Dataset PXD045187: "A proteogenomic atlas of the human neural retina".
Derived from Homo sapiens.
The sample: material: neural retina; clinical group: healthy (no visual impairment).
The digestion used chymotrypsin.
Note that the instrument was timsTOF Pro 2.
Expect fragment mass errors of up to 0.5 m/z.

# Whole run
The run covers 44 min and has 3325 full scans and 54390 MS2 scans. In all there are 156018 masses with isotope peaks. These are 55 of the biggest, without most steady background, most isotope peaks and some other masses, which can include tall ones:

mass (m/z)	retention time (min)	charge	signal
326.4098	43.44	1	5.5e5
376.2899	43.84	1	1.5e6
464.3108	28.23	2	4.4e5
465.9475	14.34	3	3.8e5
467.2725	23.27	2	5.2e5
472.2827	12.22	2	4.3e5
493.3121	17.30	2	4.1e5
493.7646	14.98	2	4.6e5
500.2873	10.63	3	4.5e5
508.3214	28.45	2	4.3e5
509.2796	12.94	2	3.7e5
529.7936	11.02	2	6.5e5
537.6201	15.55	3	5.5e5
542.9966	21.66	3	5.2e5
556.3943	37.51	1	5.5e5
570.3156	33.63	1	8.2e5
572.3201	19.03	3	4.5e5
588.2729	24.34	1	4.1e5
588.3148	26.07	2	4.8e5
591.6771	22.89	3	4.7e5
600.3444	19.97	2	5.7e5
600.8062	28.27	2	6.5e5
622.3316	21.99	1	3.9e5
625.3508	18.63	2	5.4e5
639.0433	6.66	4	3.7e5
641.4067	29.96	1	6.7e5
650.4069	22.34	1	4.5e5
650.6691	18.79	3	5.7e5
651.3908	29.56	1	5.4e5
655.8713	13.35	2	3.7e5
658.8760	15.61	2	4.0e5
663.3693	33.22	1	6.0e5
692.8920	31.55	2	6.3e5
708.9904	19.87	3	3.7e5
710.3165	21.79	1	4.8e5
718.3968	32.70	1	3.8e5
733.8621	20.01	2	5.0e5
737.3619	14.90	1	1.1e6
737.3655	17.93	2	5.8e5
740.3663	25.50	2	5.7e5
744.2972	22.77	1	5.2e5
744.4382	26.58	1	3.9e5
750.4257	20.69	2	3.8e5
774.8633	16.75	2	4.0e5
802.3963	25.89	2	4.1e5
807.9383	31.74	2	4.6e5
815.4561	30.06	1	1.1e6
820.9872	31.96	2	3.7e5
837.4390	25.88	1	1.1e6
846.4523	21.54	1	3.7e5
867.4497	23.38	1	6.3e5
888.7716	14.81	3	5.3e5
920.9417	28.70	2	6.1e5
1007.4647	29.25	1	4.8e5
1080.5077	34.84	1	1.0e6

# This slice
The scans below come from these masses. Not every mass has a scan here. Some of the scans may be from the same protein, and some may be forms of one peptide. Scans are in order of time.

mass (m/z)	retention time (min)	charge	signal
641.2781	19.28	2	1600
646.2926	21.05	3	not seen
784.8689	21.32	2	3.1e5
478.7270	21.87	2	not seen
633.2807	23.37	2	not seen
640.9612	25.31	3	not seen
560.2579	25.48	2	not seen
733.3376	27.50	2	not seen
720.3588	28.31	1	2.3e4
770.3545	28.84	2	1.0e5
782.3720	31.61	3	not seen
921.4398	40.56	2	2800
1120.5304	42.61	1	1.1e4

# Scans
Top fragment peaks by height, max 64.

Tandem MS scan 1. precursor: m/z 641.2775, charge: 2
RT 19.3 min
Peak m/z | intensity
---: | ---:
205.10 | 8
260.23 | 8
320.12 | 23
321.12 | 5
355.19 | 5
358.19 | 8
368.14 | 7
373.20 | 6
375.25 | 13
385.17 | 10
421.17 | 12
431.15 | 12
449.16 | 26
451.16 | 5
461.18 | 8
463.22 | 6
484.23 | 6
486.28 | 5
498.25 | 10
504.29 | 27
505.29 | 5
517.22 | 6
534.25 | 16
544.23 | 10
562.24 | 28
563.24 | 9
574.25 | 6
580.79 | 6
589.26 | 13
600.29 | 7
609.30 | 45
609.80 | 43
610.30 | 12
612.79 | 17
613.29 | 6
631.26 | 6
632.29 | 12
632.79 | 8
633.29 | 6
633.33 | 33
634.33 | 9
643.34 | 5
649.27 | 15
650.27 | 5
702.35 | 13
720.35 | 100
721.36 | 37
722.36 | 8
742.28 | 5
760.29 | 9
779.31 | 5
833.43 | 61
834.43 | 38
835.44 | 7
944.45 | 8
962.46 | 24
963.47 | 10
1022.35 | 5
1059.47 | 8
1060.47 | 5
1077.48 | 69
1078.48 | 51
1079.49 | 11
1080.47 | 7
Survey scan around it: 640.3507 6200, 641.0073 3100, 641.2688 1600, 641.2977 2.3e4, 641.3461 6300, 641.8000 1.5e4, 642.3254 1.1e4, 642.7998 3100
Match: GM[+15.9949]DELSEEDKL (secure, 99%)
From: ATP synthase F(1) complex subunit beta, mitochondrial (ATP5F1B, P06576)
Fragment ions:
- 720.35: y6
- 1077.48: y9
- 833.43: y7
- 1078.48: y9 iso1
- 834.43: y7 iso1
- 721.36: y6 iso1
- 633.33: y5
- 562.24: b5
- 504.29: y4
- 449.16: b4
- 962.46: y8
- 320.12: b3
- 612.79: y10++
- 534.25: a5
- 649.27: b6
- 702.35: y6-H2O
- 375.25: y3
- 421.17: a4
- 431.15: b4-H2O
- 632.29: parent-H2O++
- 963.47: y8 iso1
- 544.23: b5-H2O
- 760.29: b7-H2O
- 563.24: b5 iso1
- 634.33: y5 iso1
- 1059.47: y9-H2O
- 944.45: y8-H2O
- 205.10: b2
- 358.19: y3-NH3
- 260.23: y2
- 631.26: b6-H2O
- 650.27: b6 iso1
- 486.28: y4-H2O
- 1022.35: b9
- 505.29: y4 iso1

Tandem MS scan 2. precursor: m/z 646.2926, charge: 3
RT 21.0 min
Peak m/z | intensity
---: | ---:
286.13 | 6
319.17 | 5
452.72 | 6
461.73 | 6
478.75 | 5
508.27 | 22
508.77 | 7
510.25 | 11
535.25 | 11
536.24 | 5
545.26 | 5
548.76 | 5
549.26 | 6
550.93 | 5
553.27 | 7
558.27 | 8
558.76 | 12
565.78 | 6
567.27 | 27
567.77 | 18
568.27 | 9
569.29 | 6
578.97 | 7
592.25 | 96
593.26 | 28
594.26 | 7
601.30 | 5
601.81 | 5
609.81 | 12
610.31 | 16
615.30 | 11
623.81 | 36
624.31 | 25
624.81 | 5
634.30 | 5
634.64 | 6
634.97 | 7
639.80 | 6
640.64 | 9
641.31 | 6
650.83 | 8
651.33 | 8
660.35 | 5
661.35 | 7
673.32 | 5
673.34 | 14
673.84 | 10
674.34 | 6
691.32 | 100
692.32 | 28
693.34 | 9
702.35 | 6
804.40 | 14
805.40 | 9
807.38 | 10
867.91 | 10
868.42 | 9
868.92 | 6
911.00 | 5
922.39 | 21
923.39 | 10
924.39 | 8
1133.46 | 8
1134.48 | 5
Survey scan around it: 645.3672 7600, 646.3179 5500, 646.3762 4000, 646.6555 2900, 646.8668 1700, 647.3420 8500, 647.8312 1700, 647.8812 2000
Match: DSTSRIM[+15.9949]DPNIVGSEHY (secure, 99%)
From: ATP synthase F(1) complex subunit beta, mitochondrial (ATP5F1B, P06576)
Fragment ions:
- 691.32: y6
- 592.25: y5
- 623.81: b11++
- 692.32: y6 iso1
- 593.26: y5 iso1
- 567.27: b10++
- 508.27: y9++
- 922.39: b8
- 673.34: b12++ or y6-H2O
- 804.40: y7
- 535.25: y4
- 510.25: b9++
- 923.39: b8 iso1
- 807.38: b7
- 867.91: y15++
- 640.64: parent-H2O+++
- 805.40: y7 iso1
- 1133.46: b10
- 558.27: b10-H2O++
- 461.73: b8++
- 565.78: y10++
- 286.13: b3-H2O
- 452.72: b8-H2O++
- 319.17: y2
- 1134.48: b10 iso1
- 660.35: b6
- 536.24: y4 iso1

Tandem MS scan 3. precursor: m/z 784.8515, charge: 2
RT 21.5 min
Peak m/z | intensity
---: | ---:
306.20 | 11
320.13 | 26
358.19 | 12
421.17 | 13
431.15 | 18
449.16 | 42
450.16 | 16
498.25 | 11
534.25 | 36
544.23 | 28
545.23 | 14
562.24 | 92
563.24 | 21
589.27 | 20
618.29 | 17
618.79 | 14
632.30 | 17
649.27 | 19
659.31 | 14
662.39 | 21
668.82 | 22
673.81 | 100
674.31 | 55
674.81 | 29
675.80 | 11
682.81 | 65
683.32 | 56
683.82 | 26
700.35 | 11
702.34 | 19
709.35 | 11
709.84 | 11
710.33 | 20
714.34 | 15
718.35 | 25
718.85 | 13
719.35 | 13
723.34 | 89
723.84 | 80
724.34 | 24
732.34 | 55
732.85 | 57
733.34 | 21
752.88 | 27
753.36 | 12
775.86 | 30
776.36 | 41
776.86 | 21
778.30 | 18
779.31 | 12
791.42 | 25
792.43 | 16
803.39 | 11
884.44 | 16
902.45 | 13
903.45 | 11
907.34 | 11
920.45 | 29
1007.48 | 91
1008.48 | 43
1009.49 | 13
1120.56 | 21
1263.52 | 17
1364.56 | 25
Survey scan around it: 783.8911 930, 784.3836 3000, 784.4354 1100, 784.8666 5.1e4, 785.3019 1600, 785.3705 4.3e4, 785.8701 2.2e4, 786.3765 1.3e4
Compared with scan 1, this peptide measures about 287.15 Da heavier. The peaks in common include scan 1's b3, b4, b5 and b6. Shifted by that mass: scan 1's y3 to 662.39 (y6 here), y4 to 791.42 (y7 here), y5 to 920.45 (y8 here), y6 to 1007.48 (y9 here), y7 to 1120.56 (y10 here).
Match: GM[+15.9949]DELSEEDKLTVS (secure, 99%)
From: ATP synthase F(1) complex subunit beta, mitochondrial (ATP5F1B, P06576)
Fragment ions:
- 562.24: b5
- 1007.48: y9
- 682.81: y12++ or b12++
- 732.34: b13++
- 1008.48: y9 iso1
- 449.16: b4
- 534.25: a5
- 775.86: parent-H2O++
- 920.45: y8
- 544.23: b5-H2O
- 320.13: b3
- 791.42: y7
- 1364.56: b12 or y12
- 662.39: y6
- 563.24: b5 iso1
- 1120.56: y10
- 649.27: b6
- 778.30: b7
- 431.15: b4-H2O
- 1263.52: b11
- 792.43: y7 iso1
- 450.16: b4 iso1
- 421.17: a4
- 902.45: y8-H2O
- 907.34: b8
- 306.20: y3

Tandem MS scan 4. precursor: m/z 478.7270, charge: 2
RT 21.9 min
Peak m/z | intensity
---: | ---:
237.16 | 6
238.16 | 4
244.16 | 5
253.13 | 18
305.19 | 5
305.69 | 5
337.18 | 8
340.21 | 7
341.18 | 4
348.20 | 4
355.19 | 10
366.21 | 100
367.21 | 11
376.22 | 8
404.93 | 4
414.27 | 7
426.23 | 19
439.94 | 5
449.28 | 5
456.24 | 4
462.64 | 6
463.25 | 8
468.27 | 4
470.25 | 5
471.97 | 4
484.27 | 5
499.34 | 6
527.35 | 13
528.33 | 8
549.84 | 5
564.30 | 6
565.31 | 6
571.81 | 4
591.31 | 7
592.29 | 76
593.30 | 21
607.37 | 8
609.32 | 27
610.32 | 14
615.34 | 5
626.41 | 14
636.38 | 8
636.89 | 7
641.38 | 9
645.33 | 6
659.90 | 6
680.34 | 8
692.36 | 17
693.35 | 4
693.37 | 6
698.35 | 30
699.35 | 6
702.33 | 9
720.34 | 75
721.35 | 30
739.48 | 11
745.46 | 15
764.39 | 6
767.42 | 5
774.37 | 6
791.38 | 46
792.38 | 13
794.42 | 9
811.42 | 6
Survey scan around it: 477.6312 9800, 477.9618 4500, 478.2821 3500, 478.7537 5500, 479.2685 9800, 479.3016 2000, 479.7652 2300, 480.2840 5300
Match: DHLPEQAF (secure, 99%)
From: ATP synthase F(1) complex subunit beta, mitochondrial (ATP5F1B, P06576)
Fragment ions:
- 366.21: b3
- 592.29: b5
- 720.34: b6
- 791.38: b7
- 721.35: b6 iso1
- 593.30: b5 iso1
- 253.13: b2
- 692.36: a6
- 792.38: b7 iso1
- 367.21: b3 iso1
- 702.33: b6-H2O
- 463.25: b4
- 591.31: y5
- 774.37: b7-NH3
- 237.16: y2
- 564.30: a5

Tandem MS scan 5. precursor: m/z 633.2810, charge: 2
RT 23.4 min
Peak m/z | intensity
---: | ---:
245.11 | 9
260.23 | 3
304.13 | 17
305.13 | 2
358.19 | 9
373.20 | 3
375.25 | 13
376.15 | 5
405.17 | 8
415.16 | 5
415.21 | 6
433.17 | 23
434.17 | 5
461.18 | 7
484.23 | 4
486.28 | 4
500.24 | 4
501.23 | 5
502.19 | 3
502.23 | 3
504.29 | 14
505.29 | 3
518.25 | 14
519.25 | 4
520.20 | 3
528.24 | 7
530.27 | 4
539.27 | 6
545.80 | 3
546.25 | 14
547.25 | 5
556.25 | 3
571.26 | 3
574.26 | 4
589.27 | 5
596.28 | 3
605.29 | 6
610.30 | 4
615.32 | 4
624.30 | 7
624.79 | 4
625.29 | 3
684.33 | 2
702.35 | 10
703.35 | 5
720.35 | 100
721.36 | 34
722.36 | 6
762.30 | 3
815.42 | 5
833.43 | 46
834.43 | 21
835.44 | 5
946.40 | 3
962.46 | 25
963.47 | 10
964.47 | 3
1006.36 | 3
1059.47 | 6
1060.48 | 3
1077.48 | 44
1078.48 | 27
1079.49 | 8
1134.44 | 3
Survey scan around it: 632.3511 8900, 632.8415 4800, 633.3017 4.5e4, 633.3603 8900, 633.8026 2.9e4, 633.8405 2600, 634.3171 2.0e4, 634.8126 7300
Compared with scan 1, this peptide measures about 15.99 Da lighter. The peaks in common include scan 1's y2, y3, y4, y6, y7, y8 and y9. Shifted by that mass: that scan's b3 to 304.13, b4 to 433.17, b5 to 546.25, b9 to 1006.36.
Match: GMDELSEEDKL (secure, 99%)
From: ATP synthase F(1) complex subunit beta, mitochondrial (ATP5F1B, P06576)
Fragment ions:
- 720.35: y6
- 833.43: y7
- 1077.48: y9
- 721.36: y6 iso1
- 1078.48: y9 iso1
- 962.46: y8
- 433.17: b4
- 834.43: y7 iso1
- 304.13: b3
- 518.25: a5
- 504.29: y4
- 546.25: b5
- 375.25: y3
- 702.35: y6-H2O
- 963.47: y8 iso1
- 358.19: y3-NH3
- 405.17: a4
- 624.30: parent-H2O++
- 528.24: b5-H2O
- 415.21: b4-H2O
- 1059.47: y9-H2O
- 539.27: y9++
- 434.17: b4 iso1
- 815.42: y7-H2O
- 547.25: b5 iso1
- 486.28: y4-H2O
- 1006.36: b9
- 762.30: b7
- 505.29: y4 iso1
- 1134.44: b10
- 260.23: y2

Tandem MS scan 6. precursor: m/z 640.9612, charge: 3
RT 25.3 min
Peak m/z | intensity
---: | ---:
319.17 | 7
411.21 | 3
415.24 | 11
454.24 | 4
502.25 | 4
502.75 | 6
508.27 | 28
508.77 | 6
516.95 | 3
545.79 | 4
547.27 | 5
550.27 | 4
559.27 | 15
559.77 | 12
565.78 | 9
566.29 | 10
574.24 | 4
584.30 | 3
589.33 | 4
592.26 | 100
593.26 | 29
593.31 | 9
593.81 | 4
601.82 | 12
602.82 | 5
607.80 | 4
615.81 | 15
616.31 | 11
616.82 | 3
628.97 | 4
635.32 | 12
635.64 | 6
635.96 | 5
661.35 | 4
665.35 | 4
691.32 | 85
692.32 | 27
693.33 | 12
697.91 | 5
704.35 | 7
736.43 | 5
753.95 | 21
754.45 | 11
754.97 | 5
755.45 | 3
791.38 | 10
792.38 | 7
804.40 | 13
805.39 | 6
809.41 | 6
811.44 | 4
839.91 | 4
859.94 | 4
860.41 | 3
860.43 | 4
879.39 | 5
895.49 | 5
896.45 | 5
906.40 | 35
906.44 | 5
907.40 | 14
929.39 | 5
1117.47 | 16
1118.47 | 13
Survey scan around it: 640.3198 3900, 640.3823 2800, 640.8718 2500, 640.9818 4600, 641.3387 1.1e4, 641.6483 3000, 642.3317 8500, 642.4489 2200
Compared with scan 2, the neutral mass is about 15.99 Da lighter. Shared peaks include that scan's y2, y5, y6, y7, y9++ and y10++. Moved by the same mass, divided by the ion's charge: that scan's b7 to 791.38, b8 to 906.40, b9++ to 502.25, b10 to 1117.47, b10++ to 559.27.
Match: DSTSRIMDPNIVGSEHY (secure, 99%)
From: ATP synthase F(1) complex subunit beta, mitochondrial (ATP5F1B, P06576)
Fragment ions:
- 592.26: y5
- 691.32: y6
- 906.40: b8
- 593.26: y5 iso1
- 508.27: y9++
- 692.32: y6 iso1
- 1117.47: b10
- 615.81: b11++
- 559.27: b10++
- 804.40: y7
- 1118.47: b10 iso1
- 635.32: parent-H2O+++
- 791.38: b7
- 565.78: y10++
- 319.17: y2
- 805.39: y7 iso1
- 809.41: y14++
- 547.27: b5
- 574.24: y5-H2O
- 859.94: y15++
- 502.25: b9++
- 665.35: b12++

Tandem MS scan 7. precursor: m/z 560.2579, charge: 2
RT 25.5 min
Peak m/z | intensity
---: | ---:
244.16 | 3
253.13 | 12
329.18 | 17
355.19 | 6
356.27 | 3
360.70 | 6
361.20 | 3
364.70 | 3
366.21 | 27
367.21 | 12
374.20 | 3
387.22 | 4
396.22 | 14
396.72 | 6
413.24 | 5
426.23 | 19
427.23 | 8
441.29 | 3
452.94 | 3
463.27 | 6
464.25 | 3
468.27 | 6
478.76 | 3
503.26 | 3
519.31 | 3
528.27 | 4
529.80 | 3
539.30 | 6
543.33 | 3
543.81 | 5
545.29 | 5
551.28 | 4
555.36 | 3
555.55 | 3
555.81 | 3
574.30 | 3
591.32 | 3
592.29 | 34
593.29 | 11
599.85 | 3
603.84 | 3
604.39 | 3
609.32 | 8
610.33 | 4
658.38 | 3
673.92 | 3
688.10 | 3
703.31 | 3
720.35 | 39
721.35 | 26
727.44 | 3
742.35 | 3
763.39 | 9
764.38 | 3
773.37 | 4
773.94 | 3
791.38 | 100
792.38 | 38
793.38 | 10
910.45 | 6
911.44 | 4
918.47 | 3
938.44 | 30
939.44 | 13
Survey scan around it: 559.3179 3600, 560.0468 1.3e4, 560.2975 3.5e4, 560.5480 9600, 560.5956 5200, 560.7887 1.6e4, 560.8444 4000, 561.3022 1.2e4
Against scan 4, this peptide measures about 163.06 Da heavier. The peaks in common include that scan's b2, b3, b4, b5, b6 and b7.
Match: DHLPEQAFY (secure, 99%)
From: ATP synthase F(1) complex subunit beta, mitochondrial (ATP5F1B, P06576)
Fragment ions:
- 791.38: b7
- 720.35: b6
- 792.38: b7 iso1
- 592.29: b5
- 938.44: b8
- 366.21: b3
- 329.18: y2
- 396.22: b7++
- 939.44: b8 iso1
- 253.13: b2
- 593.29: b5 iso1
- 763.39: a7
- 910.45: a8
- 463.27: b4
- 773.37: b7-H2O
- 528.27: y4
- 574.30: b5-H2O
- 703.31: b6-NH3

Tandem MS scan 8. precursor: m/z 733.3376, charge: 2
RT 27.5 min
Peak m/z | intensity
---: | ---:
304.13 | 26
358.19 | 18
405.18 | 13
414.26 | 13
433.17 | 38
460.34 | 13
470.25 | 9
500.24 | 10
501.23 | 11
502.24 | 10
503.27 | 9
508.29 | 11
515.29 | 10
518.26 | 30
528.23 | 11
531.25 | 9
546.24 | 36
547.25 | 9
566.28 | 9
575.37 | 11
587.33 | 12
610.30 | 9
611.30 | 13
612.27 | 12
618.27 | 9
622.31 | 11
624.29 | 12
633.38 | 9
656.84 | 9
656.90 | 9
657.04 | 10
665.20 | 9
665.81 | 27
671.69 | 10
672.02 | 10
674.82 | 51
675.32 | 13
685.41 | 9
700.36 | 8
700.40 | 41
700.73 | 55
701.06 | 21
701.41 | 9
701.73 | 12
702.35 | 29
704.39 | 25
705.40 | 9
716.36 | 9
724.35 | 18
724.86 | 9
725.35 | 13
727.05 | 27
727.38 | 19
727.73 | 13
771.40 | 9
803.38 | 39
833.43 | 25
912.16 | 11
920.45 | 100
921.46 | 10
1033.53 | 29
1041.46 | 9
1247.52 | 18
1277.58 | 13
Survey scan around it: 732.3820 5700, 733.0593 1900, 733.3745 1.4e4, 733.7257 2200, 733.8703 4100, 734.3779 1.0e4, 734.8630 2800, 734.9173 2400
Against scan 5, this peptide measures about 200.11 Da heavier. The peaks in common include that scan's b3, b4 and b5. Shifted by that mass: that scan's y2 to 460.34 (y4 here), y3 to 575.37 (y5 here), y4 to 704.39 (y6 here), y6 to 920.45 (y8 here), y7 to 1033.53 (y9 here).
Match: GMDELSEEDKLTV (secure, 99%)
From: ATP synthase F(1) complex subunit beta, mitochondrial (ATP5F1B, P06576)
Fragment ions:
- 920.45: y8
- 674.82: b12++
- 433.17: b4
- 546.24: b5
- 518.26: a5
- 1033.53: y9
- 304.13: b3
- 704.39: y6
- 833.43: y7
- 1247.52: b11
- 724.35: parent-H2O++
- 405.18: a4
- 1277.58: y11
- 460.34: y4
- 528.23: b5-H2O
- 575.37: y5
- 921.46: y8 iso1
- 547.25: b5 iso1
- 633.38: b6
- 705.40: y6 iso1

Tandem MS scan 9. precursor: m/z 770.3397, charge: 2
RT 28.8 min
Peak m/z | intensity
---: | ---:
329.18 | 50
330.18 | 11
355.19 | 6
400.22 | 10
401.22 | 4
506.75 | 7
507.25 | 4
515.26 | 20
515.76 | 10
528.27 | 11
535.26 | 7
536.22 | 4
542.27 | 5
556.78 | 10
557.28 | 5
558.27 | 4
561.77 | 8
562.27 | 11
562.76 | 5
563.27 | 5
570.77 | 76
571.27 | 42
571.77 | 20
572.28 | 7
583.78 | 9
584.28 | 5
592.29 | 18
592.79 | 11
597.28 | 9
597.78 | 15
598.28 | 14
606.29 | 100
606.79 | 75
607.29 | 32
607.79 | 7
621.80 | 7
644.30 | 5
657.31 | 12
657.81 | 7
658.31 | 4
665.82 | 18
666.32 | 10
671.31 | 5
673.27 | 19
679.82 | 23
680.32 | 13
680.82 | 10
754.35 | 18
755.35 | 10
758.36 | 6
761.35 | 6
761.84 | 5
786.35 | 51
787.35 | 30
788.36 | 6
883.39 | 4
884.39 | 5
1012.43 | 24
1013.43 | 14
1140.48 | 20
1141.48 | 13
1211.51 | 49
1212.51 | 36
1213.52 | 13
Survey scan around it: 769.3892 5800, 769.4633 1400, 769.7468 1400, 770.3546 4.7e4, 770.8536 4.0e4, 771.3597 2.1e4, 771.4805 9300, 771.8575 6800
Relative to scan 7, this peptide measures about 420.16 Da heavier. Recurring here: scan 7's y2 and y4. Shifted by that mass: scan 7's b2 to 673.27 (b6 here), b3 to 786.35 (b7 here), b4 to 883.39 (b8 here), b5 to 1012.43 (b9 here), b6 to 1140.48 (b10 here).
Match: AGEYDHLPEQAFY (secure, 99%)
From: ATP synthase F(1) complex subunit beta, mitochondrial (ATP5F1B, P06576)
Fragment ions:
- 606.29: b11++
- 570.77: b10++
- 786.35: b7
- 329.18: y2
- 1211.51: b11
- 1212.51: b11 iso1
- 787.35: b7 iso1
- 1012.43: b9
- 679.82: b12++
- 1140.48: b10
- 673.27: b6
- 754.35: y6
- 1013.43: b9 iso1
- 1141.48: b10 iso1
- 657.31: y5
- 528.27: y4
- 400.22: y3
- 755.35: y6 iso1
- 506.75: b9++
- 758.36: a7
- 761.35: parent-H2O++
- 536.22: b5
- 883.39: b8

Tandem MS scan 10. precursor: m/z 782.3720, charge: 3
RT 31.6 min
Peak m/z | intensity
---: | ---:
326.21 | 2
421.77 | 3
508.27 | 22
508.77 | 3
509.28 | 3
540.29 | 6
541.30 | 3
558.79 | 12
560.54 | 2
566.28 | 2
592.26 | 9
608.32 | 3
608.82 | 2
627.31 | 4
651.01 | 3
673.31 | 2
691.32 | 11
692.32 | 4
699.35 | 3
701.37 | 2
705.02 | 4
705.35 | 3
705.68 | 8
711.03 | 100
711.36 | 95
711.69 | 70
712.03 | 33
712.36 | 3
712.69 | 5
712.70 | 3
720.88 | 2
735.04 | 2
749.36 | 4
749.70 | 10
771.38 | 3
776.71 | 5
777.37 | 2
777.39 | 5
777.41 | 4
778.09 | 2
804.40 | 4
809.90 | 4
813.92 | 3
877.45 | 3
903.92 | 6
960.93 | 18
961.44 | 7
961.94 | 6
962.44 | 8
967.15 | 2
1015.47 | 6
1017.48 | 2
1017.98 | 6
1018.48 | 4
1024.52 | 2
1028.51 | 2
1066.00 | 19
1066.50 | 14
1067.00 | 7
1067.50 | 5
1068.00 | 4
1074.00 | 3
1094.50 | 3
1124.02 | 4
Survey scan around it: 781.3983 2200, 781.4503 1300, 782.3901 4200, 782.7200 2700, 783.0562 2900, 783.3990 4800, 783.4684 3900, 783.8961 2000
Compared with scan 6, the neutral mass is about 424.23 Da heavier. Shared peaks include that scan's y5, y6, y7 and y9++.
Match: VDPLDSTSRIMDPNIVGSEHY (secure, 99%)
From: ATP synthase F(1) complex subunit beta, mitochondrial (ATP5F1B, P06576)
Fragment ions:
- 711.03: y19+++
- 508.27: y9++
- 1066.00: y19++
- 960.93: y17++
- 691.32: y6
- 749.70: y20+++
- 592.26: y5
- 540.29: b5
- 1015.47: y9
- 692.32: y6 iso1
- 627.31: b6
- 804.40: y7
- 541.30: b5 iso1
- 608.32: b11++
- 1017.48: y18++

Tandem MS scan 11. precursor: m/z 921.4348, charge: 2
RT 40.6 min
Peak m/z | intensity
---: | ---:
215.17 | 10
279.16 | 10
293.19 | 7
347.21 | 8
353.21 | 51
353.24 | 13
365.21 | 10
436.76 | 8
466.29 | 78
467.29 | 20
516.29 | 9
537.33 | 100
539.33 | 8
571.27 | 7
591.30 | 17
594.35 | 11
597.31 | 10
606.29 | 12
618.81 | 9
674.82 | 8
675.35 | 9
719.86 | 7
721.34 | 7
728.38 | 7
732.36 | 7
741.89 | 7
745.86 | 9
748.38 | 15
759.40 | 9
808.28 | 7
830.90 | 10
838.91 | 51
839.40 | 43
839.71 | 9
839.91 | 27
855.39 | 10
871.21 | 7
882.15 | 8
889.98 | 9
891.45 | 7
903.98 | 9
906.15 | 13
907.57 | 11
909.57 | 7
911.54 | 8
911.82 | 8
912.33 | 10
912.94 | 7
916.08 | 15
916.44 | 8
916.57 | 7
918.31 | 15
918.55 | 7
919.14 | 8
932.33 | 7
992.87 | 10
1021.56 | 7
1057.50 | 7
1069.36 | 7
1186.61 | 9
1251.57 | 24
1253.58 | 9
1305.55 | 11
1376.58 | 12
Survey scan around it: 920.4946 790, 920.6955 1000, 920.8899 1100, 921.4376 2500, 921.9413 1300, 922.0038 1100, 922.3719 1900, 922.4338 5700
Match: [-17.0265]-QQILAGEYDHLPEQAF (secure, 99%)
From: ATP synthase F(1) complex subunit beta, mitochondrial (ATP5F1B, P06576)
Fragment ions:
- 537.33: b5
- 466.29: b4
- 838.91: b15++
- 353.21: b3
- 1251.57: b11
- 467.29: b4 iso1
- 591.30: y5
- 1376.58: y12
- 594.35: b6
- 1305.55: y11
- 365.21: y3
- 912.33: parent-H2O++
- 347.21: y3-H2O
- 674.82: b12++

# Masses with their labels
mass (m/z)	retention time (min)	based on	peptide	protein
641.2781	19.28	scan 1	GM[+15.9949]DELSEEDKL	ATP5F1B
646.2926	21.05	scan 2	DSTSRIM[+15.9949]DPNIVGSEHY	ATP5F1B
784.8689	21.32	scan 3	GM[+15.9949]DELSEEDKLTVS	ATP5F1B
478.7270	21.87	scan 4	DHLPEQAF	ATP5F1B
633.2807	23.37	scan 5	GMDELSEEDKL	ATP5F1B
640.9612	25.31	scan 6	DSTSRIMDPNIVGSEHY	ATP5F1B
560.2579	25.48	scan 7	DHLPEQAFY	ATP5F1B
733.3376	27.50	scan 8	GMDELSEEDKLTV	ATP5F1B
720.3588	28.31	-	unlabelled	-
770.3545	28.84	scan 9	AGEYDHLPEQAFY	ATP5F1B
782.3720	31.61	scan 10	VDPLDSTSRIMDPNIVGSEHY	ATP5F1B
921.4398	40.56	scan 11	[-17.0265]-QQILAGEYDHLPEQAF	ATP5F1B
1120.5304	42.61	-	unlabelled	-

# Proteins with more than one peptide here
- Scans 1, 2, 3, 4, 5, 6, 7, 8, 9, 10 and 11: 9 peptides of ATP synthase F(1) complex subunit beta, mitochondrial (ATP5F1B, P06576). These scans cover residues 398-418, 442-455 and 492-508 of its 529 residues.